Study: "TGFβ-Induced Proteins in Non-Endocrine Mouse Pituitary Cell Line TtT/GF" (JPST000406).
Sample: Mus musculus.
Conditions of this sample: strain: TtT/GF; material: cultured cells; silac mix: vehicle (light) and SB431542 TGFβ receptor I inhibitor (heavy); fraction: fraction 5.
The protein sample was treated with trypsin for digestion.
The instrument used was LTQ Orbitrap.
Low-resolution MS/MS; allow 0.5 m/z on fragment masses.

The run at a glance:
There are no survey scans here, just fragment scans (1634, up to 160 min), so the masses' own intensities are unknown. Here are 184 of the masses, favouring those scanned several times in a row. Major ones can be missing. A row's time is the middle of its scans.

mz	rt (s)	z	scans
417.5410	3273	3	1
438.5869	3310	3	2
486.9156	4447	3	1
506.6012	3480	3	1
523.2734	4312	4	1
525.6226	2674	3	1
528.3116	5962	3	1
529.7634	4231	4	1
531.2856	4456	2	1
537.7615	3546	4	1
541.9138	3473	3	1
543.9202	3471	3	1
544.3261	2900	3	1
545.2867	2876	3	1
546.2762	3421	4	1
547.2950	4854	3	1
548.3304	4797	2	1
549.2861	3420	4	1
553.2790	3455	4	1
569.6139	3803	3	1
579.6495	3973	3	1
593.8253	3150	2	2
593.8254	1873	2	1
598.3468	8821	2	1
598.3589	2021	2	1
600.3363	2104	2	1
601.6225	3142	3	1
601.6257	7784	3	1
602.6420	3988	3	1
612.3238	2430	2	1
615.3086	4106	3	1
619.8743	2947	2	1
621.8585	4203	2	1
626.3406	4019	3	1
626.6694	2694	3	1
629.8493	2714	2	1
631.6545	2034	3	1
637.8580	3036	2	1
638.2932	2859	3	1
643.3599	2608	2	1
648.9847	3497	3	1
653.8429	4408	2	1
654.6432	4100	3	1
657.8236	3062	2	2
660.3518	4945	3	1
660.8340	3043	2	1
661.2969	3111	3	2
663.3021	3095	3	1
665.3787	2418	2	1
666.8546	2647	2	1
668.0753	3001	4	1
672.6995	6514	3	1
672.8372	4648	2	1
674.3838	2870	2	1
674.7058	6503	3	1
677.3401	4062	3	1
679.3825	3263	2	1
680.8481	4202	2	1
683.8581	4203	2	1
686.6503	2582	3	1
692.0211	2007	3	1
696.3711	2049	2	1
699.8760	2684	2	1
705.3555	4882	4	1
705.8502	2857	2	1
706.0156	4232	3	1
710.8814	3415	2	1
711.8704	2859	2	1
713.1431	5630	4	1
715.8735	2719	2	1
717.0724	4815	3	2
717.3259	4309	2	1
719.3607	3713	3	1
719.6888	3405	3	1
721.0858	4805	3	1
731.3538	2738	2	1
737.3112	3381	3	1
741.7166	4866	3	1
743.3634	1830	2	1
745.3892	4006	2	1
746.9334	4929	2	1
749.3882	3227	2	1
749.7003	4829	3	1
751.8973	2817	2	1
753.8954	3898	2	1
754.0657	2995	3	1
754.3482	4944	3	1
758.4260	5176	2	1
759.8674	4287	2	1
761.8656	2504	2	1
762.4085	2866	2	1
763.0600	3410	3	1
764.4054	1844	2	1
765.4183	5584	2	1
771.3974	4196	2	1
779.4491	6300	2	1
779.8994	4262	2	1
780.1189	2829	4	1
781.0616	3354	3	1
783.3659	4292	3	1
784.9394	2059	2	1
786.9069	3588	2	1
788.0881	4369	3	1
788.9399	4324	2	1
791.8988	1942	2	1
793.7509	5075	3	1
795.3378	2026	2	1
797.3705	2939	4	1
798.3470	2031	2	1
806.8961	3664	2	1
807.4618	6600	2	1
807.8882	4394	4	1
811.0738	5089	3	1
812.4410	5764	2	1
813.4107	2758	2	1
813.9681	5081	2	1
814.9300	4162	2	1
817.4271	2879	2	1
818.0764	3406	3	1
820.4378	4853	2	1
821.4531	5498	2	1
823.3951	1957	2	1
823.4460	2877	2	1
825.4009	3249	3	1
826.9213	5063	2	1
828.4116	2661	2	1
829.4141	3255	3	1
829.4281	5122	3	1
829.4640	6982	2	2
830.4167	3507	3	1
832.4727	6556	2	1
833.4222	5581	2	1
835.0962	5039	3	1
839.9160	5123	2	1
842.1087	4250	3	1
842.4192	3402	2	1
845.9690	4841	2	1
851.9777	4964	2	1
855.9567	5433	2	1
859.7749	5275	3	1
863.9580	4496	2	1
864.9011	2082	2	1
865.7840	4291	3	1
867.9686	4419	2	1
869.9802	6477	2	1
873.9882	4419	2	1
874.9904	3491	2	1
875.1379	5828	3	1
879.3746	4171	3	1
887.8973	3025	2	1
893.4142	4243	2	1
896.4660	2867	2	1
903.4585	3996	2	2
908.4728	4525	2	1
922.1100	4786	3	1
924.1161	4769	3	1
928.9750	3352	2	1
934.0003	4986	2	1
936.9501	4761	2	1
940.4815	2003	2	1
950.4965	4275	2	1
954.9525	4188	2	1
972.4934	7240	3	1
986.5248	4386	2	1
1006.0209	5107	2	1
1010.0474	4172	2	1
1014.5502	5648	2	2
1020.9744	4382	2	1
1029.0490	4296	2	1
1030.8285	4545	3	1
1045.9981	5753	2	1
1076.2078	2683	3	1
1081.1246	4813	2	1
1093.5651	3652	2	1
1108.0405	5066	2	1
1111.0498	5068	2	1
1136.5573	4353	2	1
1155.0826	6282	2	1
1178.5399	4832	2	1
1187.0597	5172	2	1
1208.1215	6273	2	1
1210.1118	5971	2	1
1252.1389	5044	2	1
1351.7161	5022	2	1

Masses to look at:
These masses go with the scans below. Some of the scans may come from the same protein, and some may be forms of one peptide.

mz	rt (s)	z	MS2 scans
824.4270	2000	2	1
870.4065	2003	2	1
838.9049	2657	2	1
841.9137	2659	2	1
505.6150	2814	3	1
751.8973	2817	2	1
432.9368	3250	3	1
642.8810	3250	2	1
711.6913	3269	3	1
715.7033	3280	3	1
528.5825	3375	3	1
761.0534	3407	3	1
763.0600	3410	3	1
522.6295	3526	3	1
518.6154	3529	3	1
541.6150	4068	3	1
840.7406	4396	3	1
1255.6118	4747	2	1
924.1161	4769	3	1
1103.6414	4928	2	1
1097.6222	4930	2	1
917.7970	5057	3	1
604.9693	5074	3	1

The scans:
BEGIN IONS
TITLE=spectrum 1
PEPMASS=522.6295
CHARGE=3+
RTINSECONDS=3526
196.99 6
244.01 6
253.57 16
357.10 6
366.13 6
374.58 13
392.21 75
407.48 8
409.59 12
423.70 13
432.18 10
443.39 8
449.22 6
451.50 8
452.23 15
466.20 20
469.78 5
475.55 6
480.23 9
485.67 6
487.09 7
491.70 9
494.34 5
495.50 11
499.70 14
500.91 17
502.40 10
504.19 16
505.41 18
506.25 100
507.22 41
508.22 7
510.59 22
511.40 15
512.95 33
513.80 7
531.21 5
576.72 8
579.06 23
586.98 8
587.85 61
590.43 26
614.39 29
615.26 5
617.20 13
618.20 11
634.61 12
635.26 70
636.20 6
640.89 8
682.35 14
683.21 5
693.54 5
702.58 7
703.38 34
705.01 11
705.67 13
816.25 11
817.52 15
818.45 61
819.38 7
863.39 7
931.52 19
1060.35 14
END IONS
Match: K[Label:13C(6)]GVEGLIDIENPNR[Label:13C(6)] [0.99]
Peak identities: 253.57 [y4++], 392.21 [y3], 409.59 [b8++], 432.18 [y7++], 449.22 [a5], 466.20 [b9++], 506.25 [y4], 507.22 [y4 iso1], 587.85 [b11++], 590.43 [b6], 617.20 [y5-H2O], 635.26 [y5], 636.20 [y5 iso1], 693.54 [b13++], 703.38 [b7], 818.45 [b8], 819.38 [b8 iso1], 863.39 [y7], 931.52 [b9]

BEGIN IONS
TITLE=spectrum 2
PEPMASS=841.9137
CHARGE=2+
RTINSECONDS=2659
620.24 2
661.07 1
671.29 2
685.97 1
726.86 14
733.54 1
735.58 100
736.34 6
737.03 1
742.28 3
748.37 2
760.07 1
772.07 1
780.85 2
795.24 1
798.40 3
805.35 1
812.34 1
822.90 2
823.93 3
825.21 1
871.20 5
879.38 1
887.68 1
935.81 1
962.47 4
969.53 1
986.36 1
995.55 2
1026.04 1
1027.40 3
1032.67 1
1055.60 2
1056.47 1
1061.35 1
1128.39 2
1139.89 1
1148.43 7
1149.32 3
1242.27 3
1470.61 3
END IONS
Match: VLPMNTGVEAGETAC[Carbamidomethyl]K[Label:13C(6)] [0.90]
Peak identities: 671.29 [y6], 726.86 [y14-H2O++], 735.58 [y14++], 742.28 [y7], 871.20 [y8], 1027.40 [y10], 1470.61 [y14]

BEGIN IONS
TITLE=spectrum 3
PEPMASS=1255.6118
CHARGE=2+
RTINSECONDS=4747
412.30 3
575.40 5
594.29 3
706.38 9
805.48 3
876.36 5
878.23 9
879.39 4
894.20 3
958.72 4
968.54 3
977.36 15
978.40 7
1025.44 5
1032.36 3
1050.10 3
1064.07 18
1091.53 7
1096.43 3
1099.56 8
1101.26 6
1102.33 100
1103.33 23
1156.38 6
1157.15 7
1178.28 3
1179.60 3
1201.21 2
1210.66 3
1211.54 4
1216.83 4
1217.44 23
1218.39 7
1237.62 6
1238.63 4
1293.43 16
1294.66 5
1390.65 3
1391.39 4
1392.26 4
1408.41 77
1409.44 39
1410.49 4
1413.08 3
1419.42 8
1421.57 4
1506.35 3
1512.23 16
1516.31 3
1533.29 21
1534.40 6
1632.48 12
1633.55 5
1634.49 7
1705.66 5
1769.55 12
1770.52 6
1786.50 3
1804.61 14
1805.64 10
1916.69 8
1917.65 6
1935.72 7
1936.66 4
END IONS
Match: VVNAPIFHVNSDDPEAVMYVC[Carbamidomethyl]K[Label:13C(6)] [0.99]
Peak identities: 594.29 [b6], 878.23 [b8], 879.39 [b8 iso1], 958.72 [y16++], 977.36 [b9], 978.40 [b9 iso1], 1064.07 [y18++], 1091.53 [b10], 1102.33 [y9], 1103.33 [y9 iso1], 1156.38 [y20++], 1178.28 [b11], 1217.44 [y10], 1218.39 [y10 iso1], 1293.43 [b12], 1391.39 [b13-NH3], 1392.26 [b13-NH3 iso1], 1408.41 [b13], 1409.44 [b13 iso1], 1419.42 [y12], 1533.29 [y13], 1534.40 [y13 iso1], 1632.48 [y14], 1633.55 [y14 iso1], 1634.49 [b15], 1705.66 [b16], 1769.55 [y15], 1770.52 [y15 iso1], 1804.61 [b17], 1805.64 [b17 iso1], 1916.69 [y16], 1935.72 [b18], 1936.66 [b18 iso1]

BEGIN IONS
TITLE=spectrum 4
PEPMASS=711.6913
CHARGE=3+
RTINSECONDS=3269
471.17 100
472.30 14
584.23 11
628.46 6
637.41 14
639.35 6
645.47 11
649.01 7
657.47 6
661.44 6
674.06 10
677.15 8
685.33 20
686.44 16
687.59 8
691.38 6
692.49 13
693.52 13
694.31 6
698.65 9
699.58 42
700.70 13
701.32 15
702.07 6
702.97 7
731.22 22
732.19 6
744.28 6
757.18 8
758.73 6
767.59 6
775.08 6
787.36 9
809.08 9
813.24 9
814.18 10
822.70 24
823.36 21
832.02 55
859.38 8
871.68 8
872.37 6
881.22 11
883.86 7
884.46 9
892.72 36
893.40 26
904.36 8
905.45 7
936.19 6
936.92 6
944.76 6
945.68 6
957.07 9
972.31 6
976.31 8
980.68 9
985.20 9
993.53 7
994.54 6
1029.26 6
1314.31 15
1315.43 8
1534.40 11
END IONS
Match: GYKPPDEGPSEYQTIPLNK [0.99]
Peak identities: 471.17 [y4], 472.30 [y4 iso1], 584.23 [y5], 645.47 [y11++], 674.06 [y12++], 685.33 [y6], 787.36 [b7], 813.24 [y7], 822.70 [b15-H2O++], 832.02 [b15++], 883.86 [y16-H2O++], 892.72 [y16++], 936.92 [b17++], 957.07 [y17++], 976.31 [y8]

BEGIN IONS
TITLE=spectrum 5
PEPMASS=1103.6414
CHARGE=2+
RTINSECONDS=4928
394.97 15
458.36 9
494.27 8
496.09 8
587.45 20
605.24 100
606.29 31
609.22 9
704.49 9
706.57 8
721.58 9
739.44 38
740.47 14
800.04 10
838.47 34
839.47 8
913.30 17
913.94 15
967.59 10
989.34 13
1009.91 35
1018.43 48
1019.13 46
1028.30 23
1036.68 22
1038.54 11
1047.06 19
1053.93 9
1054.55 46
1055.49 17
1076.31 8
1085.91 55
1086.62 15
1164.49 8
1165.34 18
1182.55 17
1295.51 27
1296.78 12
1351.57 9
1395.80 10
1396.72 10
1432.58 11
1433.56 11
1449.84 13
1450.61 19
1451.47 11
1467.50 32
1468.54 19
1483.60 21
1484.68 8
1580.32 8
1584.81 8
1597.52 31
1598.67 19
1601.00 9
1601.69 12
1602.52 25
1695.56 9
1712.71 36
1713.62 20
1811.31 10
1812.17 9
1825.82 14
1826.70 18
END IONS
Match: IGPILDNSTLQSEVK[Label:13C(6)]PILEK[Label:13C(6)] [0.99]
Peak identities: 394.97 [y3], 494.27 [b5], 605.24 [y5], 606.29 [y5 iso1], 609.22 [b6], 739.44 [y6], 740.47 [y6 iso1], 838.47 [y7], 839.47 [y7 iso1], 913.30 [y16++], 967.59 [y8], 1018.43 [y18++], 1047.06 [y19++], 1054.55 [y9], 1055.49 [y9 iso1], 1164.49 [y10-H2O], 1182.55 [y10], 1295.51 [y11], 1351.57 [b13-NH3], 1450.61 [b14-NH3], 1451.47 [b14-NH3 iso1], 1467.50 [b14], 1468.54 [b14 iso1], 1483.60 [y13], 1484.68 [y13 iso1], 1597.52 [y14], 1598.67 [y14 iso1], 1601.69 [b15], 1712.71 [y15], 1713.62 [y15 iso1], 1825.82 [y16], 1826.70 [y16 iso1]

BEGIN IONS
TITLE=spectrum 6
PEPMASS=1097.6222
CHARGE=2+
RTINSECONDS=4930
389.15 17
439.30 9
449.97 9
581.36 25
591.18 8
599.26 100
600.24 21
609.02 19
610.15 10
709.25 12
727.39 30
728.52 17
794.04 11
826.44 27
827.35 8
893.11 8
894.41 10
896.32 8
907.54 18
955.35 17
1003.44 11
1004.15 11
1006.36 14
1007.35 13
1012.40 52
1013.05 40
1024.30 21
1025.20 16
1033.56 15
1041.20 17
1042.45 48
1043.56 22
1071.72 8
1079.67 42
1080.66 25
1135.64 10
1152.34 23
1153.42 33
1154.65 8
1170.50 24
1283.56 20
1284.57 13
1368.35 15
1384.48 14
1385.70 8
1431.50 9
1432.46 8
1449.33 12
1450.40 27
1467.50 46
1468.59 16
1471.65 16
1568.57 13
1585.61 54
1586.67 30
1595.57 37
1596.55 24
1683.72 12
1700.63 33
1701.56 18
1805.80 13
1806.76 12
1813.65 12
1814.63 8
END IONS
Against scan 5, the neutral mass is about 12.04 Da lighter. Shared peaks include scan 5's b6 and b14. Shifted by that mass: that scan's y7 to 826.44, y8 to 955.35, y9 to 1042.45, y10 to 1170.50, y11 to 1283.56.
Match: IGPILDNSTLQSEVKPILEK [0.99]
Peak identities: 591.18 [b6-H2O], 599.26 [y5], 600.24 [y5 iso1], 609.02 [b6], 610.15 [b6 iso1], 709.25 [y6-H2O], 727.39 [y6 or y13-H2O++], 826.44 [y7], 827.35 [y7 iso1], 907.54 [y16++], 955.35 [y8], 1003.44 [y18-H2O++], 1006.36 [b10-H2O], 1012.40 [y18++], 1024.30 [b10], 1025.20 [b10 iso1], 1042.45 [y9], 1043.56 [y9 iso1], 1152.34 [b11], 1153.42 [y10-NH3], 1170.50 [y10], 1283.56 [y11], 1284.57 [y11 iso1], 1368.35 [b13], 1384.48 [y12], 1467.50 [b14], 1468.59 [b14 iso1], 1471.65 [y13], 1568.57 [y14-NH3], 1585.61 [y14], 1586.67 [y14 iso1], 1595.57 [b15], 1596.55 [b15 iso1], 1700.63 [y15], 1701.56 [y15 iso1], 1805.80 [b17], 1806.76 [b17 iso1], 1813.65 [y16], 1814.63 [y16 iso1]

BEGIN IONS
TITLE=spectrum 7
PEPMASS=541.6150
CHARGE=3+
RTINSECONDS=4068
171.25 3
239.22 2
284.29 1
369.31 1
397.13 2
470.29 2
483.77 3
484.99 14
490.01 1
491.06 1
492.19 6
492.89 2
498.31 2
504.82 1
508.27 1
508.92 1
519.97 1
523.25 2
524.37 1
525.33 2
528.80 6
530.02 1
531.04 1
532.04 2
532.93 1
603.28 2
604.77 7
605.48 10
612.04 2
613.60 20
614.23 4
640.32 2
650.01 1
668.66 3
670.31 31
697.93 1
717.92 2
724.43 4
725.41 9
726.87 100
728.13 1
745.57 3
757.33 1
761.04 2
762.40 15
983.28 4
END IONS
Match: VALLQDPEFYEHR[Label:13C(6)] [0.99]
Peak identities: 171.25 [b2], 484.99 [y11+++], 492.19 [y7++], 525.33 [b5], 604.77 [y9-H2O++], 613.60 [y9++], 670.31 [y10++], 726.87 [y11++], 762.40 [y12++], 983.28 [y7]

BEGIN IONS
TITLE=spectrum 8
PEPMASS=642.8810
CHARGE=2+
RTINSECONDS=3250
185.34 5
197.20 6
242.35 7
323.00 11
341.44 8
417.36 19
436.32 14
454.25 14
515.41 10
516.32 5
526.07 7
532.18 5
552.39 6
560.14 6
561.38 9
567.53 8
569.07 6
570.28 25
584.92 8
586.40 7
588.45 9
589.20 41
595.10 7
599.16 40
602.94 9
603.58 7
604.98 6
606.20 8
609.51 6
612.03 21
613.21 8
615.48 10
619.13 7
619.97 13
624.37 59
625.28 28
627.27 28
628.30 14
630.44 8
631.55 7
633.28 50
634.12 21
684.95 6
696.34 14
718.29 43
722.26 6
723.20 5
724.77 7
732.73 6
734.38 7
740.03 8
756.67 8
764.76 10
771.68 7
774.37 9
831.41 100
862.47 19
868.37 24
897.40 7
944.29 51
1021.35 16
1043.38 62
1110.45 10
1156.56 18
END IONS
Match: KLVIIEGDLER [0.99]
Peak identities: 323.00 [b3-H2O], 417.36 [y3], 436.32 [b4-H2O], 454.25 [b4], 532.18 [y4], 567.53 [b5], 589.20 [y5], 696.34 [b6], 718.29 [y6], 831.41 [y7], 868.37 [b8], 944.29 [y8], 1043.38 [y9], 1110.45 [b10], 1156.56 [y10]

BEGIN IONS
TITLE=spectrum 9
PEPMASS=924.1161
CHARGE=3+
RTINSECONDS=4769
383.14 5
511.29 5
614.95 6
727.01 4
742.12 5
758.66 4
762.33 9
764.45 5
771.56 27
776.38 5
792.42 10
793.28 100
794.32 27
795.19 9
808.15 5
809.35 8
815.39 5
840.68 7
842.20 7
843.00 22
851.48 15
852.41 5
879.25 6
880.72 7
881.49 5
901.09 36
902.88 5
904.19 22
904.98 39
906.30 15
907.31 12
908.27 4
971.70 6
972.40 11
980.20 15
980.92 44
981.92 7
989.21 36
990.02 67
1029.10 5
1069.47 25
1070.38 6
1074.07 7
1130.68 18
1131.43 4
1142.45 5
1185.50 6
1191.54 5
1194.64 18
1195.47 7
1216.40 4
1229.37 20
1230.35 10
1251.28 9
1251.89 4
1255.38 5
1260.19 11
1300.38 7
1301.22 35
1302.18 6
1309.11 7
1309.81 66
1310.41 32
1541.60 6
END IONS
Match: AYHEQLTVAEITNAC[Carbamidomethyl]FEPANQMVK[Label:13C(6)] [0.99]
Peak identities: 383.14 [y3], 511.29 [y4], 742.12 [b6], 762.33 [b14-H2O++], 771.56 [b14++], 793.28 [y7], 794.32 [y7 iso1], 851.48 [b15++], 879.25 [y15++], 904.19 [y8-H2O], 906.30 [y16-NH3++ or y16-H2O++], 980.20 [b17-H2O++], 989.21 [b17++], 1069.47 [y9], 1070.38 [y9 iso1], 1130.68 [b20++], 1142.45 [b10], 1185.50 [b21-H2O++], 1194.64 [b21++], 1229.37 [y10], 1230.35 [y10 iso1], 1251.28 [b22-H2O++ or b22-NH3++], 1255.38 [b11], 1300.38 [y11], 1309.81 [b23++], 1541.60 [b14]

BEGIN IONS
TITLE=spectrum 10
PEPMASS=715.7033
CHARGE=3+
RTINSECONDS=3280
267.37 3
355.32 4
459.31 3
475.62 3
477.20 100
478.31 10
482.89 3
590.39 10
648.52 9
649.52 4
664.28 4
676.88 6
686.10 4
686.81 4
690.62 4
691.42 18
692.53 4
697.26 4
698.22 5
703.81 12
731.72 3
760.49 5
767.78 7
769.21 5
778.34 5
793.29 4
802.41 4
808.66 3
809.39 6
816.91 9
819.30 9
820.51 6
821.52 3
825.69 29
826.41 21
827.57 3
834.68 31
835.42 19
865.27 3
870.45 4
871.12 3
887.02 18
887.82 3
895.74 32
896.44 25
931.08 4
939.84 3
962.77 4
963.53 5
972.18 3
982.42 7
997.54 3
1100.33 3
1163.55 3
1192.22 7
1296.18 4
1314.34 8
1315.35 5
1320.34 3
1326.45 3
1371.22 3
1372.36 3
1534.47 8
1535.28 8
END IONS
Match: GYK[Label:13C(6)]PPDEGPSEYQTIPLNK[Label:13C(6)] [0.99]
Peak identities: 459.31 [y4-H2O], 477.20 [y4], 478.31 [y4 iso1], 590.39 [y5], 648.52 [y11++], 664.28 [b6], 676.88 [y12++], 691.42 [y6], 692.53 [y6 iso1], 778.34 [b14++], 793.29 [b7], 802.41 [y7-NH3], 819.30 [y7], 825.69 [b15-H2O++], 834.68 [b15++], 887.02 [y16-H2O++], 895.74 [y16++], 939.84 [b17++], 982.42 [y8], 1163.55 [b11], 1326.45 [b12]

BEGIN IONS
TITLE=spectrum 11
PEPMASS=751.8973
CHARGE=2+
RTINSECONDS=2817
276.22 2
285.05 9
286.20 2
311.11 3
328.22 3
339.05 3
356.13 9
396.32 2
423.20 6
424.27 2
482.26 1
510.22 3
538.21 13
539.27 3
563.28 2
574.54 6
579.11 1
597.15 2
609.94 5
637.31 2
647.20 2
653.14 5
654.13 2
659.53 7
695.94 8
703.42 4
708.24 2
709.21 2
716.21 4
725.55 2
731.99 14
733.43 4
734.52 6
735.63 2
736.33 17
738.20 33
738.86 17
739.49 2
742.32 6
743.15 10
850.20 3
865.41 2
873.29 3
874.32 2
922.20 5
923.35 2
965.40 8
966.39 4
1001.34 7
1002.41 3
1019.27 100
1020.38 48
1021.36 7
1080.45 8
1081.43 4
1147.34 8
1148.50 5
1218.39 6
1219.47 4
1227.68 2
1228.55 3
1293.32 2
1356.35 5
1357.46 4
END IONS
Match: ANVAKPGLVDDFEK [0.99]
Peak identities: 285.05 [b3], 339.05 [b4-NH3], 356.13 [b4], 423.20 [y3], 424.27 [y3 iso1], 510.22 [y9++], 538.21 [y4], 539.27 [y4 iso1], 563.28 [b6-H2O], 653.14 [y5], 654.13 [y5 iso1], 716.21 [y13++], 733.43 [b8-H2O], 850.20 [b9], 922.20 [y8], 923.35 [y8 iso1], 965.40 [b10], 966.39 [b10 iso1], 1001.34 [y9-H2O], 1019.27 [y9], 1020.38 [y9 iso1], 1080.45 [b11], 1081.43 [b11 iso1], 1147.34 [y10], 1148.50 [y10 iso1], 1218.39 [y11], 1219.47 [y11 iso1]

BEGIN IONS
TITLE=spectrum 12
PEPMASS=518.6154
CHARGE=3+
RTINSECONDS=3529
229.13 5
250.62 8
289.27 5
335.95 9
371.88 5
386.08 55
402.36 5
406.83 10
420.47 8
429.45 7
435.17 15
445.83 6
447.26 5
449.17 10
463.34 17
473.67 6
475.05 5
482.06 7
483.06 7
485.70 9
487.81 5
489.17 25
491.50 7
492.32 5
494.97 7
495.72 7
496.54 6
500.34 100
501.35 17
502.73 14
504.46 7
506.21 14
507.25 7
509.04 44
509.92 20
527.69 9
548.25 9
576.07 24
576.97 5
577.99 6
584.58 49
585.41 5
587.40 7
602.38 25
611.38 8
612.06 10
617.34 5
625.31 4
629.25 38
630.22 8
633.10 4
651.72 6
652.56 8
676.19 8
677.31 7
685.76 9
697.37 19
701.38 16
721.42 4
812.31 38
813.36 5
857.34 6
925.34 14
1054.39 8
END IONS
Match: KGVEGLIDIENPNR [0.99]
Peak identities: 250.62 [y4++], 289.27 [y2], 386.08 [y3], 406.83 [b8++], 429.45 [y7++], 463.34 [b9++], 485.70 [y8++], 500.34 [y4], 501.35 [y4 iso1], 527.69 [b10++], 584.58 [b11++ or b6], 629.25 [y5], 630.22 [y5 iso1], 697.37 [b7], 812.31 [b8], 813.36 [b8 iso1], 857.34 [y7], 925.34 [b9], 1054.39 [b10]

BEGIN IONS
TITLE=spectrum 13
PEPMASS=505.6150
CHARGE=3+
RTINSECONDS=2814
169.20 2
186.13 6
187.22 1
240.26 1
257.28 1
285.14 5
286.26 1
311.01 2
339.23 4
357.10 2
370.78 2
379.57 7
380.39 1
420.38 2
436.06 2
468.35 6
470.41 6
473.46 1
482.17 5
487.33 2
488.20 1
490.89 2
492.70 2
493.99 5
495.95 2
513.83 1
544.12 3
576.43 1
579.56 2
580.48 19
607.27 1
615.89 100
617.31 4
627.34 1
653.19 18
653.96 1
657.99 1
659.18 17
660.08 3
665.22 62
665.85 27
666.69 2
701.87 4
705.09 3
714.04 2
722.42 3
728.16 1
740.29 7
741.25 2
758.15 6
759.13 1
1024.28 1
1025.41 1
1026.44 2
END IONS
Match: ANVAK[Label:13C(6)]PGLVDDFEK[Label:13C(6)] [0.99]
Peak identities: 186.13 [b2], 285.14 [b3], 482.17 [y13+++], 544.12 [y4], 580.48 [y10++], 615.89 [y11++], 617.31 [b12++], 659.18 [y5], 660.08 [y5 iso1], 665.22 [y12++], 722.42 [y13++], 758.15 [y6], 759.13 [y6 iso1]

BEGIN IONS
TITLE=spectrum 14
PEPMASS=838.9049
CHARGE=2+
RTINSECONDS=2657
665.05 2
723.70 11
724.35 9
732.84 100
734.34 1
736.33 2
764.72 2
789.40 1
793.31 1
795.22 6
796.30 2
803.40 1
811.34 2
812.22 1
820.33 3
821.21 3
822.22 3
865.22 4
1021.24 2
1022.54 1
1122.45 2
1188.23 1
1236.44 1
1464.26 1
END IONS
Relative to scan 2, this peptide measures about 6.02 Da lighter. Moved by the same mass, divided by the ion's charge: scan 2's y8 to 865.22, y10 to 1021.24, y14++ to 732.84.
Match: VLPMNTGVEAGETAC[Carbamidomethyl]K [0.99]
Peak identities: 723.70 [y14-H2O++], 732.84 [y14++], 795.22 [b8-NH3], 796.30 [b8-NH3 iso1], 865.22 [y8], 1021.24 [y10]

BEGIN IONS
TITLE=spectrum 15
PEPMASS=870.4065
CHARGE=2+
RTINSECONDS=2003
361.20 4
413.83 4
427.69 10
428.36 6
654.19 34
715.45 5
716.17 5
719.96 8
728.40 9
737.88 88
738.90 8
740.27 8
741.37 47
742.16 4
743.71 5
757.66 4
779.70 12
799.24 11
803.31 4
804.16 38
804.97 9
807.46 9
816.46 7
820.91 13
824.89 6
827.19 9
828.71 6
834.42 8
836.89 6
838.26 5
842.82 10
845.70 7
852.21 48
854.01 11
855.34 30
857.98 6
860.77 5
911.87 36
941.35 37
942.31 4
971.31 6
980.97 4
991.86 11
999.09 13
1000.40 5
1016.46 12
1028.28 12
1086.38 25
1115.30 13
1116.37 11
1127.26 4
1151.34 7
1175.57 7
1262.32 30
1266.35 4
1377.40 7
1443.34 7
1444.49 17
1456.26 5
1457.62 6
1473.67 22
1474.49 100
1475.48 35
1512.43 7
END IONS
Match: MK[Label:13C(6)]PDFSSAESPEMSGK[Label:13C(6)] [0.99]
Peak identities: 654.19 [y6], 737.88 [y14++], 741.37 [y7], 799.24 [b7], 852.21 [b8-H2O or y8-H2O], 941.35 [y9], 942.31 [y9 iso1], 971.31 [a9], 1028.28 [y10], 1086.38 [b10], 1115.30 [y11], 1116.37 [y11 iso1], 1262.32 [y12], 1377.40 [y13], 1457.62 [y14-NH3], 1474.49 [y14], 1475.48 [y14 iso1], 1512.43 [b14-H2O]

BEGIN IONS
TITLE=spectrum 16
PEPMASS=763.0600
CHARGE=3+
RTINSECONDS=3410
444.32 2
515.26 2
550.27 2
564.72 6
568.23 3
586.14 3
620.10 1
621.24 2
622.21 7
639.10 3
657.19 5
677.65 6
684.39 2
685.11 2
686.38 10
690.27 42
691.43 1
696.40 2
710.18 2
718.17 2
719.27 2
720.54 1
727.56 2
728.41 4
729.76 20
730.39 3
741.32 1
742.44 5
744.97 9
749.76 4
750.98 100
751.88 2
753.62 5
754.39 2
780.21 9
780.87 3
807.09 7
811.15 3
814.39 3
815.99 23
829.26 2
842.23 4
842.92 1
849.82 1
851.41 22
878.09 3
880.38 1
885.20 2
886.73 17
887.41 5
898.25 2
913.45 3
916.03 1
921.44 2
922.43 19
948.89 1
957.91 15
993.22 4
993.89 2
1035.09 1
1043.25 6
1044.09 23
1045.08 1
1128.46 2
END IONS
Match: VTTAAAAAATSQDPEQHLTELR[Label:13C(6)] [0.99]
Peak identities: 564.72 [y9++], 586.14 [b7], 657.19 [b8], 686.38 [y11++], 690.27 [y20-H2O+++], 728.41 [b9], 729.76 [y12++], 780.21 [y13++], 815.99 [y14++], 829.26 [b10], 851.41 [y15++], 886.73 [y16++], 922.43 [y17++], 957.91 [y18++], 1044.09 [y20++], 1128.46 [y9]

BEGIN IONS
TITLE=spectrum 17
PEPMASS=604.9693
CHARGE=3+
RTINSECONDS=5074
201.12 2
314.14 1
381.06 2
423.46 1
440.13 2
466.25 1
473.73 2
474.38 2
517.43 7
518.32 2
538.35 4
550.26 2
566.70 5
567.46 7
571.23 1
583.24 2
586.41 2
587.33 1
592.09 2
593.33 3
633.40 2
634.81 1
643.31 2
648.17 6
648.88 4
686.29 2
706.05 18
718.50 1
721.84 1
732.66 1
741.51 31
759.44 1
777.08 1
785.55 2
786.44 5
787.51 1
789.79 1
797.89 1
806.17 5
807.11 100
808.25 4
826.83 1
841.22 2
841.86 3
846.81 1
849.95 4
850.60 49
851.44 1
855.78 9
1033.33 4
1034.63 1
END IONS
Match: ISMADYVSGELEHVTR[Label:13C(6)] [0.99]
Peak identities: 381.06 [y3], 517.43 [y9++], 538.35 [y14+++], 566.70 [y10++], 706.05 [y12++], 741.51 [y13++], 807.11 [y14++], 850.60 [y15++], 1033.33 [y9]

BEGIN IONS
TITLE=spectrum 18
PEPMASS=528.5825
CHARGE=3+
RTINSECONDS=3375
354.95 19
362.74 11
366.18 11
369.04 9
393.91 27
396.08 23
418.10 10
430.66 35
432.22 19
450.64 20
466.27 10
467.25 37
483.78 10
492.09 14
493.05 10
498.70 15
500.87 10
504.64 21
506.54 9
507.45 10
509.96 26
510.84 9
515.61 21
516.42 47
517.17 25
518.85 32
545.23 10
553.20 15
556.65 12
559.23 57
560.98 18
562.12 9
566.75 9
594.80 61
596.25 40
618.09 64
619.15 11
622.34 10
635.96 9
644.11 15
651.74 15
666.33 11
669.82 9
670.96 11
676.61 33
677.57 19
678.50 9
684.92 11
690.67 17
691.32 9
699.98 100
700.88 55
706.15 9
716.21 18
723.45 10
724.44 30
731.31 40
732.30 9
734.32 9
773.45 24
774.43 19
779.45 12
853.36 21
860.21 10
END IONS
Match: HMMAFIEQEANEK[Label:13C(6)] [0.99]
Peak identities: 362.74 [y6++], 366.18 [b6++], 430.66 [b7++], 467.25 [y4], 483.78 [y8++], 559.23 [b9++], 594.80 [b10++], 596.25 [y5], 618.09 [b5], 619.15 [b5 iso1], 651.74 [b11++], 731.31 [b6], 732.30 [b6 iso1], 853.36 [y7]

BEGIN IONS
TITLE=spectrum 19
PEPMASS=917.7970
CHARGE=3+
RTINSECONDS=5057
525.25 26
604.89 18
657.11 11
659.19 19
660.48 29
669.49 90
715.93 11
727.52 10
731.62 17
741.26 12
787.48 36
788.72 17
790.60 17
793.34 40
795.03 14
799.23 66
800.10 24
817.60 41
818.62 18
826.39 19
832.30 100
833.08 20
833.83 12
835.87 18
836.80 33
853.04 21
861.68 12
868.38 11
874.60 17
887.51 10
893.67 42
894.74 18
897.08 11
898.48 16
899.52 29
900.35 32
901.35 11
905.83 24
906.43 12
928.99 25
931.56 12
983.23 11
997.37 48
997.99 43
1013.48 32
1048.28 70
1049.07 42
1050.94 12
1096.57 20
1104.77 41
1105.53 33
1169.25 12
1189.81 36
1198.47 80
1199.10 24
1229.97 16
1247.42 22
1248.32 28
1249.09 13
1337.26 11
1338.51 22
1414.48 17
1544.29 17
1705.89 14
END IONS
Match: AWVWNTHADFADEC[Carbamidomethyl]PK[Label:13C(6)]PELLAIR[Label:13C(6)] [0.99]
Peak identities: 525.25 [b4-H2O or y9++], 604.89 [y10++], 669.49 [y11++], 799.23 [y20+++], 817.60 [y7], 818.62 [y7 iso1], 832.30 [y21+++], 835.87 [y14++], 893.67 [y15++], 928.99 [y16++], 997.37 [y17++], 1048.28 [y18++], 1198.47 [y20++], 1229.97 [b21++], 1414.48 [b12]

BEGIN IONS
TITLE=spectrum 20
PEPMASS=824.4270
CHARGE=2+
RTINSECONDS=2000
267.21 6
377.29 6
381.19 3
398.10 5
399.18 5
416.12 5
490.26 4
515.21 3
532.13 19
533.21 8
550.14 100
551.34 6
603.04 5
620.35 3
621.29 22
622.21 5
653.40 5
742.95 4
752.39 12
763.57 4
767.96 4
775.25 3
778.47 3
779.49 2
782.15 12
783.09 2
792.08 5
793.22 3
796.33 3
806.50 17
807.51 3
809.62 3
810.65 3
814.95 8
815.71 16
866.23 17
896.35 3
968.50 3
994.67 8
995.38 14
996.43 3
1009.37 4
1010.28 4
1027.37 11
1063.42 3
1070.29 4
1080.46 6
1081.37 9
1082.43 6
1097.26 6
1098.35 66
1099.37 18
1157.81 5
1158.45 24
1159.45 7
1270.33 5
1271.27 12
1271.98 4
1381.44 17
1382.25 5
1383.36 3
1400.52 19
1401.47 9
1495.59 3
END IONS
Match: LK[Label:13C(6)]EIYENMAPGENK[Label:13C(6)] [0.99]
Peak identities: 267.21 [y2], 490.26 [b4], 532.13 [y5-H2O], 533.21 [y5-H2O iso1], 550.14 [y5], 551.34 [y5 iso1], 621.29 [y6], 622.21 [y6 iso1], 653.40 [b5], 752.39 [y7], 767.96 [y13++], 782.15 [b6], 783.09 [b6 iso1], 814.95 [precursor-H2O++], 866.23 [y8], 896.35 [b7], 995.38 [y9], 996.43 [y9 iso1], 1009.37 [b8-H2O], 1010.28 [b8-NH3], 1027.37 [b8], 1080.46 [b9-H2O], 1081.37 [b9-NH3], 1082.43 [b9-NH3 iso1], 1098.35 [b9], 1099.37 [b9 iso1], 1158.45 [y10], 1159.45 [y10 iso1], 1271.27 [y11], 1381.44 [b12], 1382.25 [b12 iso1], 1400.52 [y12], 1401.47 [y12 iso1], 1495.59 [b13]

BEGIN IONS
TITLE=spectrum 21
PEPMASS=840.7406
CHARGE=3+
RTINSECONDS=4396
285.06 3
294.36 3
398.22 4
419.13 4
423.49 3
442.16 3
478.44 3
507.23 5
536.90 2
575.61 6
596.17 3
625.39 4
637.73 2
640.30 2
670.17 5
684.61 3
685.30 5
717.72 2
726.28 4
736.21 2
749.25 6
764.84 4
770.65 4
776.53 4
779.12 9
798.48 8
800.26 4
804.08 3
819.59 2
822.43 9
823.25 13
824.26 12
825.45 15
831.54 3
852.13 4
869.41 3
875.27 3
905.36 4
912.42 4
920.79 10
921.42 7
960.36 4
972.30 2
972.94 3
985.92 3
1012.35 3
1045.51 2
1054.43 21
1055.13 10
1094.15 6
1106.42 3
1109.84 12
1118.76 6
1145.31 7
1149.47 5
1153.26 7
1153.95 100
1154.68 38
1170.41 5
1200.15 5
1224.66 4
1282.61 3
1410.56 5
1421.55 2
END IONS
Match: NVAQYNANHPDFPMQIEQLER[Label:13C(6)] [0.99]
Peak identities: 285.06 [b3], 800.26 [b14++], 823.25 [y13++], 875.27 [b8], 920.79 [b16++], 921.42 [y7], 972.94 [y16++], 1012.35 [b9], 1054.43 [y17++], 1118.76 [y18++], 1149.47 [y9], 1153.95 [y19++], 1224.66 [b11]

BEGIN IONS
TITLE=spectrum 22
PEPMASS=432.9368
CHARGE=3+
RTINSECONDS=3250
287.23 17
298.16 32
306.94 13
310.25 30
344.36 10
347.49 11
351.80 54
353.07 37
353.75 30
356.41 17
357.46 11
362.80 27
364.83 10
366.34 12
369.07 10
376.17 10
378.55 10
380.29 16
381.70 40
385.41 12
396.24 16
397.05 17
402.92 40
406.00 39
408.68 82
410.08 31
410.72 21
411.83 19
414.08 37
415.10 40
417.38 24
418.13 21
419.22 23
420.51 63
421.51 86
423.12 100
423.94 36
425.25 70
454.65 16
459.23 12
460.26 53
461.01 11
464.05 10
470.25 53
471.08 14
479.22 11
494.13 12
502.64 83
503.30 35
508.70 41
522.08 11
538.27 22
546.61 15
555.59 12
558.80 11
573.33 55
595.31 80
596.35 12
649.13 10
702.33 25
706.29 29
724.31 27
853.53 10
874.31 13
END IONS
Match: K[Label:13C(6)]LVIIEGDLER[Label:13C(6)] [0.99]
Peak identities: 287.23 [b5++], 298.16 [y5++], 310.25 [y2], 351.80 [b6++], 362.80 [y6++], 380.29 [b7++], 419.22 [y7++], 423.12 [y3], 423.94 [y3 iso1], 460.26 [b4], 538.27 [y4], 558.80 [b10++], 573.33 [b5], 595.31 [y5], 596.35 [y5 iso1], 702.33 [b6], 724.31 [y6], 874.31 [b8]

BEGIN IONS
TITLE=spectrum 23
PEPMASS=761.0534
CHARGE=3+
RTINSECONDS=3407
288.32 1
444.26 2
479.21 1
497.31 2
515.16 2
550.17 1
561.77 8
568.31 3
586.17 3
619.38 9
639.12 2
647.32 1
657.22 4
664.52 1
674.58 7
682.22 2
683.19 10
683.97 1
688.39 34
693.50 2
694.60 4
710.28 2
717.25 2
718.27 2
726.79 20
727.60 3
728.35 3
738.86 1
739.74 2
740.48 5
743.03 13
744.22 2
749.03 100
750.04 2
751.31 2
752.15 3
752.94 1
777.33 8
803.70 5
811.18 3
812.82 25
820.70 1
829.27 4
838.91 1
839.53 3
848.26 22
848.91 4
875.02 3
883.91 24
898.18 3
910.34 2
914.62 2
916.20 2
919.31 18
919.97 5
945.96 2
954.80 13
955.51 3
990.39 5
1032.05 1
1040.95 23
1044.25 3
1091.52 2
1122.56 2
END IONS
Against scan 16, this peptide measures about 6.02 Da lighter. Shared peaks include that scan's b7, b8, b9 and b10. Shifted by that mass, divided by the ion's charge: that scan's y9++ to 561.77, y11++ to 683.19, y12++ to 726.79, y13++ to 777.33, y14++ to 812.82.
Match: VTTAAAAAATSQDPEQHLTELR [0.99]
Peak identities: 497.31 [b6-H2O], 561.77 [y9++], 568.31 [b7-H2O], 586.17 [b7], 619.38 [y10++], 657.22 [b8], 683.19 [y11++], 688.39 [y20-H2O+++], 726.79 [y12++], 728.35 [b9], 777.33 [y13++], 812.82 [y14++], 829.27 [b10], 848.26 [y15++], 883.91 [y16++], 919.31 [y17++], 954.80 [y18++], 1040.95 [y20++], 1091.52 [y21++]

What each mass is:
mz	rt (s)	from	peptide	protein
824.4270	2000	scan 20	LK[Label:13C(6)]EIYENMAPGENK[Label:13C(6)]	Psmd2
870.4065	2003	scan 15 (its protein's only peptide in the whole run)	MK[Label:13C(6)]PDFSSAESPEMSGK[Label:13C(6)]	Dhrs1 (rests on one peptide)
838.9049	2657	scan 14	VLPMNTGVEAGETAC[Carbamidomethyl]K	Oat
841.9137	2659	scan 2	VLPMNTGVEAGETAC[Carbamidomethyl]K[Label:13C(6)]	Oat
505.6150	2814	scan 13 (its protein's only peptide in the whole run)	ANVAK[Label:13C(6)]PGLVDDFEK[Label:13C(6)]	Atp5pd (rests on one peptide)
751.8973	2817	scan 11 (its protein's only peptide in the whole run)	ANVAKPGLVDDFEK	Atp5pd (rests on one peptide)
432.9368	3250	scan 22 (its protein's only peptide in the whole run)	K[Label:13C(6)]LVIIEGDLER[Label:13C(6)]	Tpm3 (rests on one peptide)
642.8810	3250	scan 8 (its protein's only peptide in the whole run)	KLVIIEGDLER	Tpm3 (rests on one peptide)
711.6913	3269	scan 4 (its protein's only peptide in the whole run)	GYKPPDEGPSEYQTIPLNK	Cops5 (rests on one peptide)
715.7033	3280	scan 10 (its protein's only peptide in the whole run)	GYK[Label:13C(6)]PPDEGPSEYQTIPLNK[Label:13C(6)]	Cops5 (rests on one peptide)
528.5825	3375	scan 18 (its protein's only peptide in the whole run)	HMMAFIEQEANEK[Label:13C(6)]	Atp6v1e1 (or a close relative) (rests on one peptide)
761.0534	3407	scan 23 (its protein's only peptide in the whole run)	VTTAAAAAATSQDPEQHLTELR	Cops7a (rests on one peptide)
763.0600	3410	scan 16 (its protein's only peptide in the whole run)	VTTAAAAAATSQDPEQHLTELR[Label:13C(6)]	Cops7a (rests on one peptide)
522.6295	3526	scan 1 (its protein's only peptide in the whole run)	K[Label:13C(6)]GVEGLIDIENPNR[Label:13C(6)]	Pdap1 (rests on one peptide)
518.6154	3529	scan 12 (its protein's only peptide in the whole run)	KGVEGLIDIENPNR	Pdap1 (rests on one peptide)
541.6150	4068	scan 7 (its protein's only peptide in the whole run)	VALLQDPEFYEHR[Label:13C(6)]	Papss2 (rests on one peptide)
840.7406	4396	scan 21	NVAQYNANHPDFPMQIEQLER[Label:13C(6)]	Dync1h1
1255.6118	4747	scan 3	VVNAPIFHVNSDDPEAVMYVC[Carbamidomethyl]K[Label:13C(6)]	Ogdh
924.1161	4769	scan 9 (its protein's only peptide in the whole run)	AYHEQLTVAEITNAC[Carbamidomethyl]FEPANQMVK[Label:13C(6)]	Tuba1c (rests on one peptide)
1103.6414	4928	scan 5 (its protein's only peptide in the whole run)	IGPILDNSTLQSEVK[Label:13C(6)]PILEK[Label:13C(6)]	Ppp2r1a (rests on one peptide)
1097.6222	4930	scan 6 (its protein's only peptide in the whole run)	IGPILDNSTLQSEVKPILEK	Ppp2r1a (rests on one peptide)
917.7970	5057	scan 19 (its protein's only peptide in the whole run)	AWVWNTHADFADEC[Carbamidomethyl]PK[Label:13C(6)]PELLAIR[Label:13C(6)]	Ranbp1 (rests on one peptide)
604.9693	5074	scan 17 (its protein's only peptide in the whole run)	ISMADYVSGELEHVTR[Label:13C(6)]	Pfkl (rests on one peptide)